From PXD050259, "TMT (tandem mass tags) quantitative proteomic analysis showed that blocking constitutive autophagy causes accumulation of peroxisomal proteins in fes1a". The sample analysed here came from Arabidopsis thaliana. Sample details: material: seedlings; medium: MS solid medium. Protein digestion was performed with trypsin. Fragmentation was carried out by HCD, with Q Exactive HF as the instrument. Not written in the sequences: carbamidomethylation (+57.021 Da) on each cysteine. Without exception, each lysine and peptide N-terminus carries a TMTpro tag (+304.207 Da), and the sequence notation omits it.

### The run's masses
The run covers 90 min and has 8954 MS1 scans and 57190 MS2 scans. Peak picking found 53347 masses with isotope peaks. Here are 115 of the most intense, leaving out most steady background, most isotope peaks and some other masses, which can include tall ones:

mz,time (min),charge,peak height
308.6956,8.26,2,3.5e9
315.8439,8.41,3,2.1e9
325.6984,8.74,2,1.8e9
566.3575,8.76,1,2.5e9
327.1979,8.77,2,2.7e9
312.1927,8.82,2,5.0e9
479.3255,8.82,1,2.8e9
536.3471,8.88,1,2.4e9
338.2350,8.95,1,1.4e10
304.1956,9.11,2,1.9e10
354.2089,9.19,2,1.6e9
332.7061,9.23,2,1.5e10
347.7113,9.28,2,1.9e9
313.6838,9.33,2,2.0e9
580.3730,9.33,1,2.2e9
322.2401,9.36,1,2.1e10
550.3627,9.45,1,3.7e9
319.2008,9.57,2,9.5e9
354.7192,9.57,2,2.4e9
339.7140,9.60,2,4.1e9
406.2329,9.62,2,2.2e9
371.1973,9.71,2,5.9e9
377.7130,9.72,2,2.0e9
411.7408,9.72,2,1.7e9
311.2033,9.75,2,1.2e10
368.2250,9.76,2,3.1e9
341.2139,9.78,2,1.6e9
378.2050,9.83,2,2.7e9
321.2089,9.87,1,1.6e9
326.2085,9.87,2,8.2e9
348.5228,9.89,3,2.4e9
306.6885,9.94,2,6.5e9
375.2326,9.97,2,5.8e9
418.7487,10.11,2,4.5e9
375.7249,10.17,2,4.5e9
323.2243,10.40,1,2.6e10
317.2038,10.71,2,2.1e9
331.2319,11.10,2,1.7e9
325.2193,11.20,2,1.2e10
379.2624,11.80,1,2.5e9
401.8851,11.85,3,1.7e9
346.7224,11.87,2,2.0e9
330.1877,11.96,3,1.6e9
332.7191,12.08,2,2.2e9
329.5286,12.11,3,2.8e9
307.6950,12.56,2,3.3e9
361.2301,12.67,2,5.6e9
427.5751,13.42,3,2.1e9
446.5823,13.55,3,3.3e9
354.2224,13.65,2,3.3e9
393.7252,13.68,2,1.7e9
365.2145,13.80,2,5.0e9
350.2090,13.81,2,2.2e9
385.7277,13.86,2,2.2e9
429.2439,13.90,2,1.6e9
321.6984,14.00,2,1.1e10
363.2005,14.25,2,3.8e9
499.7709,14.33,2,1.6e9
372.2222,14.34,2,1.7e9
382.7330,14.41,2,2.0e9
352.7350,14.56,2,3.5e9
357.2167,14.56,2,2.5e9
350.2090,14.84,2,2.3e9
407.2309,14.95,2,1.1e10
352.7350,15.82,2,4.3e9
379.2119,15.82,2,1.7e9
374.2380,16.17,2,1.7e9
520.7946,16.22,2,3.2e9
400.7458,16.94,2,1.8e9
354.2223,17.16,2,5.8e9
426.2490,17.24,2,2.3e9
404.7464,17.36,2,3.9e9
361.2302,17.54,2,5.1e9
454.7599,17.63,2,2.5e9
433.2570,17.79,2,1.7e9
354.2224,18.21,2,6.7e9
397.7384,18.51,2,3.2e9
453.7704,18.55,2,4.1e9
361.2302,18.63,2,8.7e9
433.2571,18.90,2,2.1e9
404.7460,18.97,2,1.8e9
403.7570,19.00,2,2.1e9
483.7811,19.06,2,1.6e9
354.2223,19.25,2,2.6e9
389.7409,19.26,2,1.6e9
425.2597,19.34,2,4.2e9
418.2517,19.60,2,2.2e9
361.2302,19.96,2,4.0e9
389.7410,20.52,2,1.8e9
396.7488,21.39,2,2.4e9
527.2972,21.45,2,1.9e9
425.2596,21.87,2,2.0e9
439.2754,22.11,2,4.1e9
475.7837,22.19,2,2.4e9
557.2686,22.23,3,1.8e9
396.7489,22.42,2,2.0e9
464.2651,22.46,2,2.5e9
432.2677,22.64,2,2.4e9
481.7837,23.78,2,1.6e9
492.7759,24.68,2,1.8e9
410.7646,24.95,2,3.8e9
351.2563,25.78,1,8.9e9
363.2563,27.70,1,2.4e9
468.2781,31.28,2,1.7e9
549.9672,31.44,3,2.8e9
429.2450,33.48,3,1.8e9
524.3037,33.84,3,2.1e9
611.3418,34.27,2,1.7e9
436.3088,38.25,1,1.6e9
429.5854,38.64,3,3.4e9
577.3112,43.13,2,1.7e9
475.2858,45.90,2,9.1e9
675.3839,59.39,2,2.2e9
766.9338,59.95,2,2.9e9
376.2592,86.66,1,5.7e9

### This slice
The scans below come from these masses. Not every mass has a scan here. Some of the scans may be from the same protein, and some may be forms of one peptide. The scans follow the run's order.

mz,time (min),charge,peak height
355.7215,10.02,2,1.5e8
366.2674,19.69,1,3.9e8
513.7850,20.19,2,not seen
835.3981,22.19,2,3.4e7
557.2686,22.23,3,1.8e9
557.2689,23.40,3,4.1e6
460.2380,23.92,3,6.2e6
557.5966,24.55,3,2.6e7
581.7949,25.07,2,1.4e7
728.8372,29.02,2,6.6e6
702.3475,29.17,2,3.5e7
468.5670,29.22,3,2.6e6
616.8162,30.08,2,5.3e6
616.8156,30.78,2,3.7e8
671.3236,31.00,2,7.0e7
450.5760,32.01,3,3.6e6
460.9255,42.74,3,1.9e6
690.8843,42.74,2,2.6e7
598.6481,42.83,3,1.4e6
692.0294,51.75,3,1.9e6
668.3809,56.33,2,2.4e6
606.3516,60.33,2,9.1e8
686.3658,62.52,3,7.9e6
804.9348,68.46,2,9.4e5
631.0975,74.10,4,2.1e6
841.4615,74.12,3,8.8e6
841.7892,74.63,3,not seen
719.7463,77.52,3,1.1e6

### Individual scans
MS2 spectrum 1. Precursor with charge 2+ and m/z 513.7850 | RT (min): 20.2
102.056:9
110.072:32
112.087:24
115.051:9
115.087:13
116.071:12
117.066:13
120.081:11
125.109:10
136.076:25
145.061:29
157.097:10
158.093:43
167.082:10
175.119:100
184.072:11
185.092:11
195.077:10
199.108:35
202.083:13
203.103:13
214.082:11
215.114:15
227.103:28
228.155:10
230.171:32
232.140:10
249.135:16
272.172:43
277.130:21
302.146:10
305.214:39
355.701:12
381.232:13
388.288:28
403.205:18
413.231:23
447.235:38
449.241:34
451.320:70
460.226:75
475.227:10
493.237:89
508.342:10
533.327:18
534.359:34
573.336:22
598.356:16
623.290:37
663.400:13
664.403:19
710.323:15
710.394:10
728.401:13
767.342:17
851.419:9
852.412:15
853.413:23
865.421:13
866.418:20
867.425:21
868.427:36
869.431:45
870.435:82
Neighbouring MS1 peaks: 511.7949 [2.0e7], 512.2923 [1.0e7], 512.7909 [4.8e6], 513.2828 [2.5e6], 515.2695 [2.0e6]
Identified fragments:
  175.119 y1
  232.140 y2
  493.237 y5
  533.327 b2
  158.093 y1-NH3
  215.114 y2-NH3
  302.146 y3-NH3
  475.227 y5-H2O
  112.087 immonium R-NH3
  305.214 cleaved tag
Interpretation: LDSSSGR with an M+1 precursor (probable, 90%)
From: P-loop containing nucleoside triphosphate hydrolases superfamily protein (At3g19740, F4JCC9)

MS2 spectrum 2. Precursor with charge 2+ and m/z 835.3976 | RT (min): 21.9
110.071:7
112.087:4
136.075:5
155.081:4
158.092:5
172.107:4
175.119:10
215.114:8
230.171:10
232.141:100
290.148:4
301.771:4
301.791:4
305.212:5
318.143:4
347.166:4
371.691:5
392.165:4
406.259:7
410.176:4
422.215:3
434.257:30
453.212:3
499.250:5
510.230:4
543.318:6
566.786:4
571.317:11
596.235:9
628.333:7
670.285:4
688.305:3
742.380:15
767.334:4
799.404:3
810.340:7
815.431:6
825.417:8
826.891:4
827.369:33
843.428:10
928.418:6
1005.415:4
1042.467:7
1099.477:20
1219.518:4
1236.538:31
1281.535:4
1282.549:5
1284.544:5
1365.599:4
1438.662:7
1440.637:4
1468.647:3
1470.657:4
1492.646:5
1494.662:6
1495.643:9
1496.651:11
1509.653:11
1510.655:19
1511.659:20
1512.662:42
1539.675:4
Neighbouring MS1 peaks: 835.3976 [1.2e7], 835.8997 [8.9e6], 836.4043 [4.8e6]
Identified fragments:
  175.119 y1
  232.141 y2
  347.166 y3
  510.230 y4
  827.369 y7
  928.418 y8
  1042.467 y9
  1099.477 y10
  1236.538 y11
  434.257 b1
  571.317 b2
  628.333 b3
  742.380 b4
  843.428 b5
  499.250 b7++
  1438.662 b10
  158.092 y1-NH3
  215.114 y2-NH3
  810.340 y7-NH3
  1219.518 y11-NH3
  825.417 b5-H2O
  406.259 a1
  543.318 a2
  815.431 a5
  826.891 precursor-NH3++
  155.081 PG internal
  318.143 PGY internal
  410.176 HGNT internal
  596.235 PGYYD internal
  110.071 immonium H
  112.087 immonium R-NH3
  136.075 immonium Y
  305.212 cleaved tag
Interpretation: EHGNTPGYYDGR (confident, 99%)
From: Ribulose bisphosphate carboxylase small subunit 2B, chloroplastic (RBCS-2B, P10797) (or a close relative)

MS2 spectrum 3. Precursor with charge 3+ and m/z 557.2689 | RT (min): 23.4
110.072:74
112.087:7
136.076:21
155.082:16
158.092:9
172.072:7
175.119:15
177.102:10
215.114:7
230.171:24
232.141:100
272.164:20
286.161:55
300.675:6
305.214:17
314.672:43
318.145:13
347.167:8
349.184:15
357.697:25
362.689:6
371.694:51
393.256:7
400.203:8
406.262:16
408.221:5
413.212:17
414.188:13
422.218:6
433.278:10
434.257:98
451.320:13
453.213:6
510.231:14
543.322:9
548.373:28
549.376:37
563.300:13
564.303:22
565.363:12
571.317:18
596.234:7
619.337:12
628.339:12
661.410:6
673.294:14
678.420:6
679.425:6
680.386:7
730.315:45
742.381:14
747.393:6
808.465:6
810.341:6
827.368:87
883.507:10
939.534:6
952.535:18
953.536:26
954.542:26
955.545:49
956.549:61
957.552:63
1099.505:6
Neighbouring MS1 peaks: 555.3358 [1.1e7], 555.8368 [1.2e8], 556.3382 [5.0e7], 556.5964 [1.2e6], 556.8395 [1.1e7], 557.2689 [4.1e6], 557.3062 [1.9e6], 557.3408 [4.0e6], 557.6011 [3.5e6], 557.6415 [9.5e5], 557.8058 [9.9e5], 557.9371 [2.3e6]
The same neutral mass as scan 2, in a different charge state. Shared peaks include that scan's b2, b3, b4, y1, y2, y3, y4 and y7.
Identified fragments:
  175.119 y1
  232.141 y2
  347.167 y3
  510.231 y4
  673.294 y5
  730.315 y6
  827.368 y7
  414.188 y7++
  434.257 b1
  571.317 b2
  286.161 b2++
  628.339 b3
  314.672 b3++
  742.381 b4
  371.694 b4++
  422.218 b5++
  158.092 y1-NH3
  215.114 y2-NH3
  810.341 y7-NH3
  362.689 b4-H2O++
  413.212 b5-H2O++
  406.262 a1
  543.322 a2
  155.082 PG internal
  172.072 GN internal
  318.145 PGY internal
  596.234 PGYYD internal
  110.072 immonium H
  112.087 immonium R-NH3
  136.076 immonium Y
  305.214 cleaved tag
Interpretation: EHGNTPGYYDGR (confident, 99%)
From: Ribulose bisphosphate carboxylase small subunit 2B, chloroplastic (RBCS-2B, P10797) (or a close relative)

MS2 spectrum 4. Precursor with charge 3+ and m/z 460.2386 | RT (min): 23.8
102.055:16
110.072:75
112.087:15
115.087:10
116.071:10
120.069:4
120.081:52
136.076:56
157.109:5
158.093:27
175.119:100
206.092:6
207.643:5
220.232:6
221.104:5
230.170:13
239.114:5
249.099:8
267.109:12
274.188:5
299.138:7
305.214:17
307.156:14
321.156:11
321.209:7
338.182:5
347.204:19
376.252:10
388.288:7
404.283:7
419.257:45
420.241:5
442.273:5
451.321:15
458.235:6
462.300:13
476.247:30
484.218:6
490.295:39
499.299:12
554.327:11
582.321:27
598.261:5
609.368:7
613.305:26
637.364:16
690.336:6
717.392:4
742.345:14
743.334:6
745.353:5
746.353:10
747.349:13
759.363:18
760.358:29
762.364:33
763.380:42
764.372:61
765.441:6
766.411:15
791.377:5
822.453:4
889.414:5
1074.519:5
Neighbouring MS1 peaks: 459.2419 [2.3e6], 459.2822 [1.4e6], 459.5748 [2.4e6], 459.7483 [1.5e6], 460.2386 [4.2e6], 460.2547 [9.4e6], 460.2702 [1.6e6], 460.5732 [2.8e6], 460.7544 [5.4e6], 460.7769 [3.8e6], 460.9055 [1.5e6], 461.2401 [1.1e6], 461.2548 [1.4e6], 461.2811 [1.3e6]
Identified fragments:
  175.119 y1
  347.204 y3
  476.247 y4
  613.305 y5
  307.156 y5++
  742.345 y6
  889.414 y7
  419.257 b2
  490.295 b3
  637.364 b4
  766.411 b5
  157.109 y1-H2O
  158.093 y1-NH3
  458.235 y4-H2O
  462.300 a3
  609.368 a4
  239.114 EH-CO internal
  249.099 EH-H2O internal
  267.109 EH internal
  102.055 immonium E
  110.072 immonium H
  112.087 immonium R-NH3
  120.081 immonium F
  305.214 cleaved tag
Interpretation: GGAFEHEATR (confident, 99%)
From: P-loop containing nucleoside triphosphate hydrolases superfamily protein (At3g19740, F4JCC9)

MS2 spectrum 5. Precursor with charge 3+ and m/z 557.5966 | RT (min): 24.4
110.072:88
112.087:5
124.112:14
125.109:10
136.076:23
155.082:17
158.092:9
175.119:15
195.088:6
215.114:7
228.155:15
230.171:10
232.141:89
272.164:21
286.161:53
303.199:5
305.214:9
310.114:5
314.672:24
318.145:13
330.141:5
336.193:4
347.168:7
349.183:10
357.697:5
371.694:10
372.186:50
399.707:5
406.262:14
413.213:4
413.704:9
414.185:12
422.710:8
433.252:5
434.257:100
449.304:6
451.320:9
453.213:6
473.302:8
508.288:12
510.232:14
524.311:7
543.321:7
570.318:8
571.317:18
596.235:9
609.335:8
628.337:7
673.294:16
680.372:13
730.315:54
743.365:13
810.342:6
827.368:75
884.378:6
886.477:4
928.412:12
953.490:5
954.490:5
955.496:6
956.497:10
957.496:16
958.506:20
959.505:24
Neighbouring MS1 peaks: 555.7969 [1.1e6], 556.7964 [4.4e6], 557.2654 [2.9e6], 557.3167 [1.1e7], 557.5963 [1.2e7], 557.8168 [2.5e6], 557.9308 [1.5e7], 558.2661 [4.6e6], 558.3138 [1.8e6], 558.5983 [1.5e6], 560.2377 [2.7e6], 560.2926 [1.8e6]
Compared with scan 3, the neutral mass is about 0.98 Da heavier. Shared peaks include scan 3's y1, y2, y3, y4, y5, y6, y7 and y7++. Shifted by that mass, divided by the ion's charge: scan 3's b4 to 743.365, b4++ to 372.186, b5++ to 422.710.
Identified fragments:
  175.119 y1
  232.141 y2
  347.168 y3
  510.232 y4
  673.294 y5
  730.315 y6
  827.368 y7
  414.185 y7++
  928.412 y8
  434.257 b1
  571.317 b2
  286.161 b2++
  628.337 b3
  314.672 b3++
  743.365 b4
  372.186 b4++
  422.710 b5++
  158.092 y1-NH3
  215.114 y2-NH3
  330.141 y3-NH3
  810.342 y7-NH3
  413.704 b5-H2O++
  406.262 a1
  543.321 a2
  155.082 PG internal
  195.088 HG internal
  310.114 HGN[Deamidated] internal
  318.145 PGY internal
  596.235 PGYYD internal
  110.072 immonium H
  112.087 immonium R-NH3
  136.076 immonium Y
  305.214 cleaved tag
Interpretation: EHGN[Deamidated]TPGYYDGR (confident, 99%)
From: Ribulose bisphosphate carboxylase small subunit 2B, chloroplastic (RBCS-2B, P10797) (or a close relative)

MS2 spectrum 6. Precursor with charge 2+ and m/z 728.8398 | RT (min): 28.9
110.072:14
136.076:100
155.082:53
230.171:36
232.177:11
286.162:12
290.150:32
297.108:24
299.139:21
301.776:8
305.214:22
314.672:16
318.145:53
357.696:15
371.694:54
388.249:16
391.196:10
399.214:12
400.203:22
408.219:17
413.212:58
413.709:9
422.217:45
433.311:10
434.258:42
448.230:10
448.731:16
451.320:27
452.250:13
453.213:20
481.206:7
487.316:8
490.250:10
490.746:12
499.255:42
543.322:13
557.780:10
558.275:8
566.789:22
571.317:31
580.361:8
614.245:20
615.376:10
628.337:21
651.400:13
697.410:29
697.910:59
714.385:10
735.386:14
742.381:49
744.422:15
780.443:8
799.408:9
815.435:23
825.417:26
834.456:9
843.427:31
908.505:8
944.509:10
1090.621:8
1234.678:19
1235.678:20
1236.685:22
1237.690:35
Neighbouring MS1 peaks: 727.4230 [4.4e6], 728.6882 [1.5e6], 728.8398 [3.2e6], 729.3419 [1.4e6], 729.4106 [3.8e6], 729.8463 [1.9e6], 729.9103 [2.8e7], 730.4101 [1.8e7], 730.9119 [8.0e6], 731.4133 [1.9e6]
Against scan 2, this peptide measures about 213.12 Da lighter. Recurring here: scan 2's b1, b2, b3, b4, b5 and b7++. Moved by the same mass: scan 2's y4 to 297.108 (y2 here), y7 to 614.245 (y5 here).
Identified fragments:
  297.108 y2
  614.245 y5
  434.258 b1
  571.317 b2
  628.337 b3
  742.381 b4
  843.427 b5
  422.217 b5++
  499.255 b7++
  825.417 b5-H2O
  413.212 b5-H2O++
  413.709 b5-NH3++
  490.250 b7-H2O++
  490.746 b7-NH3++
  543.322 a2
  714.385 a4
  815.435 a5
  318.145 PGY internal
  481.206 PGYY internal
  110.072 immonium H
  136.076 immonium Y
  305.214 cleaved tag
Interpretation: EHGNTPGYYD (confident, 99%)
From: Ribulose bisphosphate carboxylase small subunit 2B, chloroplastic (RBCS-2B, P10797) (or a close relative)

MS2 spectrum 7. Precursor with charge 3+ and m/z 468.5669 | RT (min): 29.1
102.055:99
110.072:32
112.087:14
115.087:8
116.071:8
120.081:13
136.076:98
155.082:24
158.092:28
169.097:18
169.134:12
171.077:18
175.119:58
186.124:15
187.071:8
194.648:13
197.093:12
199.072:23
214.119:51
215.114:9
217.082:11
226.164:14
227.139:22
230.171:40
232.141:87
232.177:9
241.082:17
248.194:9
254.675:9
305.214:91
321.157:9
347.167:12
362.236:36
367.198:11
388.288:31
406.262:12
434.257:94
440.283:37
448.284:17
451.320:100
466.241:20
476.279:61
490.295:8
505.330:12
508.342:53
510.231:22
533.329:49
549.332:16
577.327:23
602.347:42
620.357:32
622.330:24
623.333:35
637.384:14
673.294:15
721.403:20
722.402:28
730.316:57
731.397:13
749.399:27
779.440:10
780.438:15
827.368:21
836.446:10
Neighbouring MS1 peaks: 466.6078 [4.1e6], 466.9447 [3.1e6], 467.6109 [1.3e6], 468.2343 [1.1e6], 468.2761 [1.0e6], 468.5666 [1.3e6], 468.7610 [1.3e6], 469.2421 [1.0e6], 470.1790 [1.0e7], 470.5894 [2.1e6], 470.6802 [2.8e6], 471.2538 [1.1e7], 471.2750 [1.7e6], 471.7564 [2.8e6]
Relative to scan 2, this peptide measures about 266.10 Da lighter. Shared peaks include that scan's y1, y2, y3, y4 and y7. Moved by the same mass: scan 2's b3 to 362.236 (b1 here), b4 to 476.279 (b2 here), b5 to 577.327 (b3 here).
Identified fragments:
  175.119 y1
  232.141 y2
  347.167 y3
  510.231 y4
  673.294 y5
  730.316 y6
  827.368 y7
  362.236 b1
  476.279 b2
  577.327 b3
  731.397 b5
  158.092 y1-NH3
  215.114 y2-NH3
  448.284 a2
  549.332 a3
  112.087 immonium R-NH3
  136.076 immonium Y
  305.214 cleaved tag
Interpretation: GNTPGYYDGR (confident, 99%)
From: Ribulose bisphosphate carboxylase small subunit 2B, chloroplastic (RBCS-2B, P10797) (or a close relative)

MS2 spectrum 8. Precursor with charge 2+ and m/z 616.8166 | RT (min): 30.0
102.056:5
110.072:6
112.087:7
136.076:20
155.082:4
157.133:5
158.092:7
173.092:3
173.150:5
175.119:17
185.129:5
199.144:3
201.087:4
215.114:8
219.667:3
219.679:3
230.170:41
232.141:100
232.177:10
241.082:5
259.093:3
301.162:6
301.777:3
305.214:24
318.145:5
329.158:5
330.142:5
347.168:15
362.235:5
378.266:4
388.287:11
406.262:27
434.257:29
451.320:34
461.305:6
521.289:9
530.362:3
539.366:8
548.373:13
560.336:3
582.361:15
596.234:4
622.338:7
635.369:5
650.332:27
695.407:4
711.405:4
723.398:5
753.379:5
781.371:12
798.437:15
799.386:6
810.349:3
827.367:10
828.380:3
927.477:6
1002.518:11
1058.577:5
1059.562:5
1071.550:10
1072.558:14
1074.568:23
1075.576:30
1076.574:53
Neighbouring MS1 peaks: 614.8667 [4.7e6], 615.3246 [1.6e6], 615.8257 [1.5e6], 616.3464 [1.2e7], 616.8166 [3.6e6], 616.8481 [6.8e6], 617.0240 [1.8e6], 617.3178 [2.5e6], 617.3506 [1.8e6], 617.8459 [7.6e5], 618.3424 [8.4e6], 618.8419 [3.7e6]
Relative to scan 7, the neutral mass is about 171.06 Da lighter. Recurring here: that scan's y1, y2, y3 and y7. Shifted by that mass: that scan's b3 to 406.262 (b1 here), b5 to 560.336 (b3 here).
Identified fragments:
  175.119 y1
  232.141 y2
  347.168 y3
  827.367 y7
  406.262 b1
  560.336 b3
  723.398 b4
  158.092 y1-NH3
  215.114 y2-NH3
  329.158 y3-H2O
  330.142 y3-NH3
  810.349 y7-NH3
  378.266 a1
  695.407 a4
  318.145 PGY internal
  596.234 PGYYD internal
  112.087 immonium R-NH3
  136.076 immonium Y
  305.214 cleaved tag
Interpretation: TPGYYDGR (confident, 99%)
From: Ribulose bisphosphate carboxylase small subunit 2B, chloroplastic (RBCS-2B, P10797) (or a close relative)

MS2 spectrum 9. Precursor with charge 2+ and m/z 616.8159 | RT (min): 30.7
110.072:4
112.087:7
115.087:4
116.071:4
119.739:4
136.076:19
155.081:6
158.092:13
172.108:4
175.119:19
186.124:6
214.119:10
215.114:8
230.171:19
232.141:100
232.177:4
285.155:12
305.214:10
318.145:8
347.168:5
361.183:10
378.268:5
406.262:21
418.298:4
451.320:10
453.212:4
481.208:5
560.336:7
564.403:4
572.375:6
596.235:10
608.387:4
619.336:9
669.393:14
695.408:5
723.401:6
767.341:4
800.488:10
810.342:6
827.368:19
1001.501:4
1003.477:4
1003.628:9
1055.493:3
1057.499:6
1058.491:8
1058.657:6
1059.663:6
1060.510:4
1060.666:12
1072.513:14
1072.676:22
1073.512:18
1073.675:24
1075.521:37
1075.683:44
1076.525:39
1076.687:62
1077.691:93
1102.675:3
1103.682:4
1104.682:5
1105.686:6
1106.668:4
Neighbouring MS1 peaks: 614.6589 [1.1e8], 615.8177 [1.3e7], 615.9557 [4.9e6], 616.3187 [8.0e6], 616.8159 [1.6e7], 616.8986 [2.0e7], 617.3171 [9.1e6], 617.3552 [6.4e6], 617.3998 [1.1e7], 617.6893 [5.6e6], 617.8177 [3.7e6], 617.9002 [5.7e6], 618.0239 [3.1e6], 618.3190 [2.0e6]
Same precursor as scan 8. Shared peaks include scan 8's b1, b3, b4, y1, y2, y3 and y7.
Identified fragments:
  175.119 y1
  232.141 y2
  347.168 y3
  827.368 y7
  406.262 b1
  560.336 b3
  723.401 b4
  158.092 y1-NH3
  215.114 y2-NH3
  810.342 y7-NH3
  378.268 a1
  695.408 a4
  318.145 PGY internal
  481.208 PGYY internal
  596.235 PGYYD internal
  112.087 immonium R-NH3
  136.076 immonium Y
  305.214 cleaved tag
Interpretation: TPGYYDGR (confident, 99%)
From: Ribulose bisphosphate carboxylase small subunit 2B, chloroplastic (RBCS-2B, P10797) (or a close relative)

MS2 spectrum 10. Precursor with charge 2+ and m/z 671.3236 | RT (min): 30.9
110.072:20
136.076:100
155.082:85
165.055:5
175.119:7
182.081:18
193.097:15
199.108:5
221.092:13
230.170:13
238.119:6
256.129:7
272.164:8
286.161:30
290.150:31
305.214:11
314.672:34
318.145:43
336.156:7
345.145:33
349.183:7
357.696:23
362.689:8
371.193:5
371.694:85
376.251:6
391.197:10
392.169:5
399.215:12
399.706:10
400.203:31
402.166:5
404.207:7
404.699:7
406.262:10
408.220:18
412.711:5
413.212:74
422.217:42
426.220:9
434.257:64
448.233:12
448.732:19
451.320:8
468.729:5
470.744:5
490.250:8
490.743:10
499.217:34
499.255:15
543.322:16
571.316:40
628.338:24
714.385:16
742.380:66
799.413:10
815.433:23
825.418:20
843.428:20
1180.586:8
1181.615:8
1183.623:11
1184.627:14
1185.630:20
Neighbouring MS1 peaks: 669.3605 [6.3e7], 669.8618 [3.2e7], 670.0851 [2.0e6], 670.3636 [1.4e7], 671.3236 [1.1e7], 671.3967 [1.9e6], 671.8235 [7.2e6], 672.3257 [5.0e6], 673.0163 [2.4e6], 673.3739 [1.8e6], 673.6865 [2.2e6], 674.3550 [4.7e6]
Against scan 6, this peptide measures about 115.03 Da lighter. Shared peaks include scan 6's b1, b2, b3, b4, b5, b5++ and b7++. Shifted by that mass: scan 6's y2 to 182.081 (y1 here), y5 to 499.217 (y4 here).
Identified fragments:
  182.081 y1
  345.145 y2
  402.166 y3
  499.217 y4
  434.257 b1
  571.316 b2
  628.338 b3
  742.380 b4
  371.694 b4++
  843.428 b5
  422.217 b5++
  470.744 b6++
  499.255 b7++
  362.689 b4-H2O++
  825.418 b5-H2O
  413.212 b5-H2O++
  490.250 b7-H2O++
  490.743 b7-NH3++
  406.262 a1
  543.322 a2
  714.385 a4
  815.433 a5
  155.082 PG internal
  193.097 GY-CO internal
  199.108 TP internal
  221.092 GY internal
  238.119 TPG-H2O internal
  256.129 TPG internal
  318.145 PGY internal
  110.072 immonium H
  136.076 immonium Y
  305.214 cleaved tag
Interpretation: EHGNTPGYY (confident, 99%)
From: Ribulose bisphosphate carboxylase small subunit 2B, chloroplastic (RBCS-2B, P10797) (or a close relative)

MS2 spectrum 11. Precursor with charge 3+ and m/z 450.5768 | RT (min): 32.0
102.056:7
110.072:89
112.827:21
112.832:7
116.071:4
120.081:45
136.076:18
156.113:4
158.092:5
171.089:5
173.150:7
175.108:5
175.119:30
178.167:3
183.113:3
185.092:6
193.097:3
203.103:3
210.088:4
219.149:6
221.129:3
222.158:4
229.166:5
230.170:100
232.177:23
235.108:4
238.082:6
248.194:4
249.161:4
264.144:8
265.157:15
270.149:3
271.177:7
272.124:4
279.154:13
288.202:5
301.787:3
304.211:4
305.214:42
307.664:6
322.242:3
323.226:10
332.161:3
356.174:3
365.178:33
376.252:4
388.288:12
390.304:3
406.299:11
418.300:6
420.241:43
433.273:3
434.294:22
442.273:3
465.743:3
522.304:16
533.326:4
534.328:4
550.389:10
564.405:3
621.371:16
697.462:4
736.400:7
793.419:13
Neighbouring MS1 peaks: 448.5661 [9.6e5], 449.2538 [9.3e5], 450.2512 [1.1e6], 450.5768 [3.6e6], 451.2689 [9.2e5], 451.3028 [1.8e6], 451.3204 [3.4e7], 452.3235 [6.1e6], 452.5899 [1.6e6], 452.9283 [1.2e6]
Identified fragments:
  175.119 y1
  288.202 y2
  522.304 y4
  621.371 y5
  736.400 y6
  793.419 y7
  465.743 y8++
  420.241 b1
  279.154 b2++
  307.664 b3++
  365.178 b4++
  158.092 y1-NH3
  271.177 y2-NH3
  270.149 b2-H2O++
  356.174 b4-H2O++
  272.124 GDV internal
  110.072 immonium H
  136.076 immonium Y
  305.214 cleaved tag
Interpretation: DHGDVAYLR (confident, 99%)
From: Protein PHOX1 (PHOX1, F4IRM4)

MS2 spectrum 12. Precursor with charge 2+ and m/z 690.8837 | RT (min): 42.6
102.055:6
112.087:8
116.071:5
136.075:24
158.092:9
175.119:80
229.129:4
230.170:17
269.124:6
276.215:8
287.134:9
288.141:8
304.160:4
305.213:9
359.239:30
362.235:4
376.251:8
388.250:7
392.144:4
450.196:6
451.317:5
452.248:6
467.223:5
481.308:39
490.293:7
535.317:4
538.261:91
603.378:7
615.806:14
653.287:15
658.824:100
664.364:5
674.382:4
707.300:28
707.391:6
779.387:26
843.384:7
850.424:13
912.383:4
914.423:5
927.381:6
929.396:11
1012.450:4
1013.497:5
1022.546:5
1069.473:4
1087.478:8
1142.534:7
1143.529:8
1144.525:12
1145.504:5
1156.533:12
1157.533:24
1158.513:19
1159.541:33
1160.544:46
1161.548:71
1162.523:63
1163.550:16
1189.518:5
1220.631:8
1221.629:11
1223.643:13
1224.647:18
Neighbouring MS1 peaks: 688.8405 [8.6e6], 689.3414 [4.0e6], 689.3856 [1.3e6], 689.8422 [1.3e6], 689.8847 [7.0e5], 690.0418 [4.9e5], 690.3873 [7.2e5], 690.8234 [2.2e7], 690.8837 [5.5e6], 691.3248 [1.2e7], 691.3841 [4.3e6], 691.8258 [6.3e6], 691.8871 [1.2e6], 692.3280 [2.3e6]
Identified fragments:
  175.119 y1
  359.239 y3
  674.382 y6
  376.251 b1
  707.391 b4
  158.092 y1-NH3
  102.055 immonium E
  112.087 immonium R-NH3
  305.213 cleaved tag
Interpretation: ATTETVDALR (probable, 90%)
From: Vacuolar protein sorting-associated protein 32 homolog 1 (VPS32.1, O82197) (or a close relative)
Looks chimeric with: M[Oxidation]FEDAYER/2 at m/z 690.82, with y2 304.160, y3 467.223, y4 538.261, y5 653.287, b4 843.384, b5 914.423, y7 929.396

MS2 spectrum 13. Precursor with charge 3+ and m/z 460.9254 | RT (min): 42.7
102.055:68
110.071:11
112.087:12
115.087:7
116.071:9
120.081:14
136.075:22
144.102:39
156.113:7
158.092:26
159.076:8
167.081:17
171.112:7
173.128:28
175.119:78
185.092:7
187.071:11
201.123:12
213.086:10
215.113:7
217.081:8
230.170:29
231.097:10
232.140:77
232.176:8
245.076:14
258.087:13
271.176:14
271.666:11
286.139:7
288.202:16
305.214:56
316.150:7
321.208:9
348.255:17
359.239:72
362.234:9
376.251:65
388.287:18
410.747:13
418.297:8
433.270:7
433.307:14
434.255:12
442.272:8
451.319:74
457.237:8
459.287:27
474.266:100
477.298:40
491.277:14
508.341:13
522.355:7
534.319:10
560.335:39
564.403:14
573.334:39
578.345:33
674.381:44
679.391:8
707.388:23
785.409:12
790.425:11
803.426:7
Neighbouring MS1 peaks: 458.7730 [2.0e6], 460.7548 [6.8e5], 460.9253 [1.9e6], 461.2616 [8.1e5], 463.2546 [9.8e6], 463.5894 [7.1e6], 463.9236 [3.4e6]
Same neutral mass as scan 12, at another charge and at about the same time. Recurring here: that scan's b1, b4, y1, y3 and y6.
Identified fragments:
  175.119 y1
  288.202 y2
  359.239 y3
  474.266 y4
  573.334 y5
  674.381 y6
  803.426 y7
  376.251 b1
  477.298 b2
  578.345 b3
  707.388 b4
  158.092 y1-NH3
  271.176 y2-NH3
  457.237 y4-NH3
  785.409 y7-H2O
  459.287 b2-H2O
  560.335 b3-H2O
  790.425 b5-H2O
  348.255 a1
  679.391 a4
  159.076 DA-CO internal
  173.128 TV-CO internal
  187.071 DA internal
  201.123 TV internal
  213.086 TE-H2O internal
  231.097 TE internal
  286.139 VDA internal
  316.150 TVD internal
  102.055 immonium E
  112.087 immonium R-NH3
  305.214 cleaved tag
Interpretation: ATTETVDALR (confident, 99%)
From: Vacuolar protein sorting-associated protein 32 homolog 1 (VPS32.1, O82197) (or a close relative)

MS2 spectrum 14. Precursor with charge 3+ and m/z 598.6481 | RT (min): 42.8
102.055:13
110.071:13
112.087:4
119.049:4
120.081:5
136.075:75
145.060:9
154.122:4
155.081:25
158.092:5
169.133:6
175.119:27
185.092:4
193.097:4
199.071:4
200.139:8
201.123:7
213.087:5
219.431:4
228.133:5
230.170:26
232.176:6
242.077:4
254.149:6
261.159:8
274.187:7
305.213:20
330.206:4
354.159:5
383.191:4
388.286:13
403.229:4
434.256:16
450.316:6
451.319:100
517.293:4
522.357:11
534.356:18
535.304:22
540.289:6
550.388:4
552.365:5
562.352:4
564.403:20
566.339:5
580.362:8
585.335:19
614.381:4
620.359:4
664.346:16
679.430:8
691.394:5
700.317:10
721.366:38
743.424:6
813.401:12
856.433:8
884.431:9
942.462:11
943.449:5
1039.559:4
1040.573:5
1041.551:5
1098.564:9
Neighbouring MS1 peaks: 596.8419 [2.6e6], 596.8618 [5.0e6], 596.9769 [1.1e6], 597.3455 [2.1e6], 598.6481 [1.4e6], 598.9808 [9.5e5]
Identified fragments:
  451.319 y1
  564.403 y2
  679.430 y3
  434.256 b1
  535.304 b2
  664.346 b3
  721.366 b4
  884.431 b5
  517.293 b2-H2O
  856.433 a5
  145.060 SG internal
  102.055 immonium E
  136.075 immonium Y
  305.213 cleaved tag
Interpretation: ETEGYSGSDLK (probable, 90%)
From: P-loop containing nucleoside triphosphate hydrolases superfamily protein (At3g19740, F4JCC9)

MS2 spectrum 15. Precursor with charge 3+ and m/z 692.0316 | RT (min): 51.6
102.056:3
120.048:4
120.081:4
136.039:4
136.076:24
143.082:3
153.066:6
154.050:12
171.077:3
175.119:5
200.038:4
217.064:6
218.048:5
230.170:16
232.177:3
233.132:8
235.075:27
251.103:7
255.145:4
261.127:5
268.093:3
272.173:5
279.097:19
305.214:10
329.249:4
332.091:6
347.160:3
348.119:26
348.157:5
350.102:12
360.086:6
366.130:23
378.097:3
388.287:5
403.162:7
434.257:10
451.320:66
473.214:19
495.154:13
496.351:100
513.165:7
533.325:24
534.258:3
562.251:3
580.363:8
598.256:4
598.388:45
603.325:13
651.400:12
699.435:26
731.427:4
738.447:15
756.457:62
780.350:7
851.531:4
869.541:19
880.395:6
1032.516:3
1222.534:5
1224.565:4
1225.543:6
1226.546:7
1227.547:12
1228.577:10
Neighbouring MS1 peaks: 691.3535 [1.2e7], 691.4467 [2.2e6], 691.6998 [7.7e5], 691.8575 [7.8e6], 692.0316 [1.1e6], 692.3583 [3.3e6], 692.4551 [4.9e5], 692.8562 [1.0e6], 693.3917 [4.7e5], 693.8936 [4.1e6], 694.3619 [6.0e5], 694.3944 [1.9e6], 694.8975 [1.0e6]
Identified fragments:
  451.320 y1
  580.363 y2
  651.400 y3
  434.257 b1
  533.325 b2
  731.427 b4
  1032.516 b7
  102.056 immonium E
  305.214 cleaved tag
Interpretation: EVPTEDGM[Oxidation]ELAEK with an M+2 precursor (confident, 99%)
From: Ras-related protein RABF1 (RABF1, Q9CB01)

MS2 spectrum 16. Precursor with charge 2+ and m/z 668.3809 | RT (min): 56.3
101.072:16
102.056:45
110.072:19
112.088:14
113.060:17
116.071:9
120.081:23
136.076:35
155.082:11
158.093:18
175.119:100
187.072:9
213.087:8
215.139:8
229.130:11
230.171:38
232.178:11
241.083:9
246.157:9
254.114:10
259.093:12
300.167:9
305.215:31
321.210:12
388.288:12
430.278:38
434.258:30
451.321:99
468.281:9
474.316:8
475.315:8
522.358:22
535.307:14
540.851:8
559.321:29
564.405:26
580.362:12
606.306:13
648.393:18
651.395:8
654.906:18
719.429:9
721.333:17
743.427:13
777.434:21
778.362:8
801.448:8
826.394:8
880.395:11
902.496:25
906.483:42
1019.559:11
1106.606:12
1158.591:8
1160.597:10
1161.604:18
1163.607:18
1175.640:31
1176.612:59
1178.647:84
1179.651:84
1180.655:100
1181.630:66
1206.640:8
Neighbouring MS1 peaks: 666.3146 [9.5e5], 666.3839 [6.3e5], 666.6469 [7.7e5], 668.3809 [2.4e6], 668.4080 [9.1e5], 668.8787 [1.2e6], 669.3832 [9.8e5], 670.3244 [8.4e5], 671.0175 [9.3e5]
Identified fragments:
  175.119 y1
  246.157 y2
  430.278 y4
  559.321 y5
  801.448 y7
  902.496 y8
  434.258 b1
  535.307 b2
  648.393 b3
  777.434 b4
  906.483 b5
  1019.559 b6
  158.093 y1-NH3
  229.130 y2-NH3
  300.167 y3-NH3
  102.056 immonium E
  112.088 immonium R-NH3
  305.215 cleaved tag
Interpretation: ETIEELAAR (probable, 90%)
From: Phosphoglycerate mutase-like protein 1 (At5g64460, Q9FGF0)

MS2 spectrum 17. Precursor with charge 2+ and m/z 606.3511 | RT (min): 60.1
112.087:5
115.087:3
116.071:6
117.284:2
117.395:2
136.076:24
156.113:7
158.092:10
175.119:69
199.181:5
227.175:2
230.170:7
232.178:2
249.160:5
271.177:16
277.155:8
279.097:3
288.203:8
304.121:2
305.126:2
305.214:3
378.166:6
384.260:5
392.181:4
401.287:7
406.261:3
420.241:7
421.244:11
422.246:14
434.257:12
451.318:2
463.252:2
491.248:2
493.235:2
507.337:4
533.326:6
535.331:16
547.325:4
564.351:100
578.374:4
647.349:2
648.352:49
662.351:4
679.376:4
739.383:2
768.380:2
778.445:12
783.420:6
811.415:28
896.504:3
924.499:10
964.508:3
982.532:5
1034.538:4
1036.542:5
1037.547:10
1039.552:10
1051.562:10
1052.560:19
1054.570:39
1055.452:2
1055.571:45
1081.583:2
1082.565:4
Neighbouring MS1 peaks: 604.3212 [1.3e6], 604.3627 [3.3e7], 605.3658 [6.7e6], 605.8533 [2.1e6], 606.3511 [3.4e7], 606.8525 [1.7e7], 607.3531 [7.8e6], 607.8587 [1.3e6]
Identified fragments:
  175.119 y1
  288.203 y2
  401.287 y3
  564.351 y4
  679.376 y5
  778.445 y6
  434.257 b1
  533.326 b2
  648.352 b3
  811.415 b4
  924.499 b5
  158.092 y1-NH3
  271.177 y2-NH3
  384.260 y3-NH3
  547.325 y4-NH3
  662.351 y5-NH3
  406.261 a1
  783.420 a4
  896.504 a5
  199.181 LL-CO internal
  227.175 LL internal
  249.160 YL-CO internal
  277.155 YL internal
  279.097 DY internal
  378.166 VDY internal
  392.181 DYL internal
  491.248 VDYL internal
  112.087 immonium R-NH3
  136.076 immonium Y
  305.214 cleaved tag
Interpretation: EVDYLLR (possible, 50%); EVDYLIR (possible, 50%)
I/L variants: identical fragment masses.
From: Ribulose bisphosphate carboxylase small subunit 2B, chloroplastic (RBCS-2B, P10797) (or a close relative)

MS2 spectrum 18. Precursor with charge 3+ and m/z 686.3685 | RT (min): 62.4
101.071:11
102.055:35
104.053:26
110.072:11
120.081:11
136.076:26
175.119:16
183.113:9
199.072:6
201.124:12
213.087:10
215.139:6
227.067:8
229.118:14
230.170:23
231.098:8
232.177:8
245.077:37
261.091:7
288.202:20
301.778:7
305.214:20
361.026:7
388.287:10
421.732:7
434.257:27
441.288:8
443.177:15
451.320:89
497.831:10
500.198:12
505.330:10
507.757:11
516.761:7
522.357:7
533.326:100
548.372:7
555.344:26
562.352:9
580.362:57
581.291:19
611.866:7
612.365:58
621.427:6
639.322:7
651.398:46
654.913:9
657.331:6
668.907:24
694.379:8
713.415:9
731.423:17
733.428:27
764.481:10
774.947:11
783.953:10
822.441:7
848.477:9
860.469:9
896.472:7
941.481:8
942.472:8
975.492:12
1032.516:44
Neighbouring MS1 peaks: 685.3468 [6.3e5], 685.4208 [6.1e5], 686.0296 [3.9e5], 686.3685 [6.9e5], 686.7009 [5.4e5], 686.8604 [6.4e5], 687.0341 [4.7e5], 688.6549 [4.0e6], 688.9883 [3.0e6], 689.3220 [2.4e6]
Identified fragments:
  451.320 y1
  580.362 y2
  651.398 y3
  764.481 y4
  434.257 b1
  533.326 b2
  731.423 b4
  860.469 b5
  975.492 b6
  1032.516 b7
  562.352 y2-H2O
  612.365 b3-H2O
  713.415 b4-H2O
  505.330 a2
  213.087 TE-H2O internal
  227.067 ED-H2O internal
  231.098 TE internal
  245.077 ED internal
  261.091 ME internal
  443.177 PTED internal
  500.198 PTEDG internal
  102.055 immonium E
  104.053 immonium M
  305.214 cleaved tag
Interpretation: EVPTEDGMELAEK with an M+1 precursor (confident, 99%)
From: Ras-related protein RABF1 (RABF1, Q9CB01)

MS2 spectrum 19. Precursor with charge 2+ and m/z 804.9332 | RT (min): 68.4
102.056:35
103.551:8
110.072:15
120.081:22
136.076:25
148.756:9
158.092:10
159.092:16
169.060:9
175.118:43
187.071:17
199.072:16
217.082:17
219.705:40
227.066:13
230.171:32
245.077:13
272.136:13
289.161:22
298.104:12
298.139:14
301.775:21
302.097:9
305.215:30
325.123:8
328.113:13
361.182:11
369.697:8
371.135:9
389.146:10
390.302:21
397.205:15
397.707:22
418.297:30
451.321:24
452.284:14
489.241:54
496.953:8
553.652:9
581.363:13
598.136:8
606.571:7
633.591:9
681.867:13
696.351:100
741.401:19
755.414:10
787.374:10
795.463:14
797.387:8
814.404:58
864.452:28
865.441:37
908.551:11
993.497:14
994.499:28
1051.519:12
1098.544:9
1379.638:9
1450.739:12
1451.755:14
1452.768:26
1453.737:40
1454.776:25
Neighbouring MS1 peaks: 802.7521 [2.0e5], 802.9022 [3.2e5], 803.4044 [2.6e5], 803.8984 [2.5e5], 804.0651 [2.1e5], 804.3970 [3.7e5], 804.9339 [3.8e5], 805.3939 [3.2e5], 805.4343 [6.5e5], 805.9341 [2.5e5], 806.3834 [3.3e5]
Identified fragments:
  175.118 y1
  289.161 y2
  489.241 y4
  814.404 y7
  418.297 b1
  581.363 b2
  795.463 b4
  908.551 b5
  158.092 y1-NH3
  272.136 y2-NH3
  797.387 y7-NH3
  390.302 a1
  397.205 LPDA internal
  102.056 immonium E
  136.076 immonium Y
  305.215 cleaved tag
Interpretation: IYVDLPDAENR (confident, 99%)
From: P-loop containing nucleoside triphosphate hydrolases superfamily protein (At3g19740, F4JCC9)

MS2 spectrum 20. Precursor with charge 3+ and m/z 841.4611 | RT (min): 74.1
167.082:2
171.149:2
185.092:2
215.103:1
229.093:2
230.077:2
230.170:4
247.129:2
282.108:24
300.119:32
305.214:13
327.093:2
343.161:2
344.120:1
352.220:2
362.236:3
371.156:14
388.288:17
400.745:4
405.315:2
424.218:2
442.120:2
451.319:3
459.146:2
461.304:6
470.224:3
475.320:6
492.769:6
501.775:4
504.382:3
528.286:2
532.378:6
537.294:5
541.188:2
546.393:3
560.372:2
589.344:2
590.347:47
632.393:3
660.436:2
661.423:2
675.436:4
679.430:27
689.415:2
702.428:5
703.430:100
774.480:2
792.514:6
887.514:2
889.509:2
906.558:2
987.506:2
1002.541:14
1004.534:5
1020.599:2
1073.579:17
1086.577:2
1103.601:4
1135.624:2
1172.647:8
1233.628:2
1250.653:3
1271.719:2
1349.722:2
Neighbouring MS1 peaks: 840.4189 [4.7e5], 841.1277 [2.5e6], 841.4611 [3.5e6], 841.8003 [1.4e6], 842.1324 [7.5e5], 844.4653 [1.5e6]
Identified fragments:
  247.129 y2
  679.430 y3
  792.514 y4
  906.558 y5
  1020.599 y6
  1135.624 y7
  1250.653 y8
  1349.722 y9
  362.236 b1
  475.320 b2
  590.347 b3
  703.430 b4
  887.514 b6
  1002.541 b7
  1073.579 b8
  1172.647 b9
  1271.719 b10
  661.423 y3-H2O
  1233.628 y8-NH3
  675.436 a4
  167.082 PS-H2O internal
  185.092 PS internal
  215.103 VD internal
  229.093 NN internal
  230.077 DN internal
  282.108 PSD-H2O internal
  300.119 PSD internal
  344.120 DNN internal
  371.156 PSDA internal
  459.146 DDNN internal
  470.224 PSDAV internal
  504.382 KV-CO internal
  532.378 KV internal
  546.393 IK internal
  660.436 NIK internal
  774.480 NNIK internal
  305.214 cleaved tag
Interpretation: GIDLPSDAVVDDNNIKVE with an M+1 precursor (confident, 99%)
From: Phosphoglycerate mutase-like protein 1 (At5g64460, Q9FGF0)

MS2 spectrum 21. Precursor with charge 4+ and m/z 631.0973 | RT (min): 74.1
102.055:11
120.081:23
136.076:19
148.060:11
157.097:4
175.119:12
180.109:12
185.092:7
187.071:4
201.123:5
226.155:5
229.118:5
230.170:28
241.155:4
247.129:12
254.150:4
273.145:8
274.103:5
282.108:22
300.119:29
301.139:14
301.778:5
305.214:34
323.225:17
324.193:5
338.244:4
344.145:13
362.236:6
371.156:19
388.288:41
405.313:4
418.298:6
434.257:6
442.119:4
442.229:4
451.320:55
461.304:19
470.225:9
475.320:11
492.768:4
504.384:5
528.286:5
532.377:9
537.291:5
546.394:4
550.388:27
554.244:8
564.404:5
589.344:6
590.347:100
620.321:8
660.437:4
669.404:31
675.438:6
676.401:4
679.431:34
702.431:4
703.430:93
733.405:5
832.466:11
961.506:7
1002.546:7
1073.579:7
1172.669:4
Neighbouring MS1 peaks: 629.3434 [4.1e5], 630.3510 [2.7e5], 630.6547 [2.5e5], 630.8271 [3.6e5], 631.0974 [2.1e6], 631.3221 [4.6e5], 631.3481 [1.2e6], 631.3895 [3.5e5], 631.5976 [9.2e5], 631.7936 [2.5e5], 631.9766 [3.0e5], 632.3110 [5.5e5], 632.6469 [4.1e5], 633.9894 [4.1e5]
Identified fragments:
  148.060 y1
  247.129 y2
  679.431 y3
  362.236 b1
  475.320 b2
  590.347 b3
  703.430 b4
  1002.546 b7
  1073.579 b8
  229.118 y2-H2O
  675.438 a4
  274.103 SDA internal
  282.108 PSD-H2O internal
  300.119 PSD internal
  371.156 PSDA internal
  470.225 PSDAV internal
  660.437 NIK internal
  102.055 immonium E
  305.214 cleaved tag
Interpretation: GIDLPSDAVVDDNNIKVE (confident, 99%)
From: Phosphoglycerate mutase-like protein 1 (At5g64460, Q9FGF0)

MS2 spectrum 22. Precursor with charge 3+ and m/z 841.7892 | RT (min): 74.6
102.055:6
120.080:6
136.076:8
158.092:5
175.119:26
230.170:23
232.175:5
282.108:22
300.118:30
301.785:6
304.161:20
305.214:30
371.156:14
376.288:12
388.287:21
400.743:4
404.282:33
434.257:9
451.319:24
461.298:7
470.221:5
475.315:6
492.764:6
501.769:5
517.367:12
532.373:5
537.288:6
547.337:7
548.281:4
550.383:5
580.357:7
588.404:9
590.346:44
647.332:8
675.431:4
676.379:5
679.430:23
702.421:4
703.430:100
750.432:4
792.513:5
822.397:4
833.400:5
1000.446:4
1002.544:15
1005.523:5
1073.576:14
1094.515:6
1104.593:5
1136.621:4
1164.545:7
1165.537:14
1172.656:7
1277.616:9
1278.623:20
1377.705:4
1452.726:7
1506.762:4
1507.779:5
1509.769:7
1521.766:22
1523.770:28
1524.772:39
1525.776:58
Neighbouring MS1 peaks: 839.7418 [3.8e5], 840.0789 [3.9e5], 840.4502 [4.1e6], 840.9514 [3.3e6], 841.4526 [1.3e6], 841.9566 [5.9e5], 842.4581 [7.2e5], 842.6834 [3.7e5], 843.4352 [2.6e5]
Identified fragments:
  679.430 y3
  792.513 y4
  1136.621 y7
  475.315 b2
  590.346 b3
  703.430 b4
  1002.544 b7
  1073.576 b8
  1172.656 b9
  675.431 a4
  282.108 PSD-H2O internal
  300.118 PSD internal
  371.156 PSDA internal
  470.221 PSDAV internal
  102.055 immonium E
  305.214 cleaved tag
Interpretation: GIDLPSDAVVDDNN[Deamidated]IKVE with an M+1 precursor (possible, 50%); GIDLPSDAVVDDN[Deamidated]NIKVE with an M+1 precursor (unlikely, 35%)
From: Phosphoglycerate mutase-like protein 1 (At5g64460, Q9FGF0)

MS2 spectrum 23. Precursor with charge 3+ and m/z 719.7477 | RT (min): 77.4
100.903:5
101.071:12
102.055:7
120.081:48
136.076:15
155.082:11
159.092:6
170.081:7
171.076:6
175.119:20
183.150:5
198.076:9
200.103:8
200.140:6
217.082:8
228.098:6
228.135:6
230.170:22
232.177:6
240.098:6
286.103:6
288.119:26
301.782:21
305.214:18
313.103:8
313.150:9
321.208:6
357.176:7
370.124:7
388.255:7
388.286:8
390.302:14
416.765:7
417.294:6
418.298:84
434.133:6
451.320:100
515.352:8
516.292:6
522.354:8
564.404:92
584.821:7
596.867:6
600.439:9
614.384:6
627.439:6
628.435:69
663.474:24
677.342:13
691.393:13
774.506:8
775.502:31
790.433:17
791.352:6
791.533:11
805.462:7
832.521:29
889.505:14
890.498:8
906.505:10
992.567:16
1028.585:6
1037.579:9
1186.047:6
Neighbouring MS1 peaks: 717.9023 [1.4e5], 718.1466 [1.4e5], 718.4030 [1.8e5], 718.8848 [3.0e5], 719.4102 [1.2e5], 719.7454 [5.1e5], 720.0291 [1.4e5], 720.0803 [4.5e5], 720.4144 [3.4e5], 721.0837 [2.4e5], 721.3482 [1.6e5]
Identified fragments:
  451.320 y1
  564.404 y2
  663.474 y3
  791.533 y4
  418.298 b1
  515.352 b2
  628.435 b3
  775.502 b4
  832.521 b5
  774.506 y4-NH3
  390.302 a1
  600.439 a3
  200.103 AQ internal
  200.140 QV-CO internal
  217.082 TD internal
  228.135 QV internal
  434.133 GCTD internal
  101.071 immonium Q
  120.081 immonium F
  305.214 cleaved tag
Interpretation: LPLFGCTDSAQVLK (confident, 99%)
From: Ribulose bisphosphate carboxylase small subunit 2B, chloroplastic (RBCS-2B, P10797) (or a close relative)

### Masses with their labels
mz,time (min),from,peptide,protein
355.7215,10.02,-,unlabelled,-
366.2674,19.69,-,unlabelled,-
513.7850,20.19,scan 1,LDSSSGR with an M+1 precursor,P-loop containing nucleoside triphosphate hydrolases superfamily protein (F4JCC9)
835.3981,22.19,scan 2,EHGNTPGYYDGR,RBCS-2B (or a close relative)
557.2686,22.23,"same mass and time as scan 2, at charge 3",EHGNTPGYYDGR,RBCS-2B (or a close relative)
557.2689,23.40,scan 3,EHGNTPGYYDGR,RBCS-2B (or a close relative)
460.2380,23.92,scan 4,GGAFEHEATR,P-loop containing nucleoside triphosphate hydrolases superfamily protein (F4JCC9)
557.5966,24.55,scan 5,EHGN[Deamidated]TPGYYDGR,RBCS-2B (or a close relative)
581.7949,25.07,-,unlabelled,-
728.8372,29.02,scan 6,EHGNTPGYYD,RBCS-2B (or a close relative)
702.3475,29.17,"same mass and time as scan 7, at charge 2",GNTPGYYDGR,RBCS-2B (or a close relative)
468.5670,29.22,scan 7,GNTPGYYDGR,RBCS-2B (or a close relative)
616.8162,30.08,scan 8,TPGYYDGR,RBCS-2B (or a close relative)
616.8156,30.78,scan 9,TPGYYDGR,RBCS-2B (or a close relative)
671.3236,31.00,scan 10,EHGNTPGYY,RBCS-2B (or a close relative)
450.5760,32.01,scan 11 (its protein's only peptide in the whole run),DHGDVAYLR,PHOX1 (rests on one peptide)
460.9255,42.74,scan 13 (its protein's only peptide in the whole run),ATTETVDALR,VPS32.1 (or a close relative) (rests on one peptide)
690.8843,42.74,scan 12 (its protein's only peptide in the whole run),ATTETVDALR,VPS32.1 (or a close relative) (rests on one peptide)
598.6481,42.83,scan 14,ETEGYSGSDLK,P-loop containing nucleoside triphosphate hydrolases superfamily protein (F4JCC9)
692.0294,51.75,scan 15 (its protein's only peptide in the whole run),EVPTEDGM[Oxidation]ELAEK with an M+2 precursor,RABF1 (rests on one peptide)
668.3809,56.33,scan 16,ETIEELAAR,At5g64460
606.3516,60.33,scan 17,EVDYLLR (I or L uncertain),RBCS-2B (or a close relative)
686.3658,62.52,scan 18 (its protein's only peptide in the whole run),EVPTEDGMELAEK with an M+1 precursor,RABF1 (rests on one peptide)
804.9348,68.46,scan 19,IYVDLPDAENR,P-loop containing nucleoside triphosphate hydrolases superfamily protein (F4JCC9)
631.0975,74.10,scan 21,GIDLPSDAVVDDNNIKVE,At5g64460
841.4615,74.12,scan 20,GIDLPSDAVVDDNNIKVE with an M+1 precursor,At5g64460
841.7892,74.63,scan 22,GIDLPSDAVVDDNN[Deamidated]IKVE with an M+1 precursor (uncertain),At5g64460
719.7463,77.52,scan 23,LPLFGCTDSAQVLK,RBCS-2B (or a close relative)

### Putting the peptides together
- Scans 1, 4, 14 and 19: 4 peptides of P-loop containing nucleoside triphosphate hydrolases superfamily protein (At3g19740, F4JCC9). These scans cover residues 213-219, 815-824, 869-879 and 904-914 of its 993 residues.
- Scans 2, 3, 5, 6, 7, 8, 9, 10, 17 and 23: 7 peptides of Ribulose bisphosphate carboxylase small subunit 2B, chloroplastic (RBCS-2B, P10797). These scans cover residues 84-90, 109-120 and 127-140 of its 181 residues. Each could also come from a close relative.
- Scans 16, 20, 21 and 22: 2 peptides of Phosphoglycerate mutase-like protein 1 (At5g64460, Q9FGF0). These scans cover residues 177-185 and 265-282 of its 282 residues.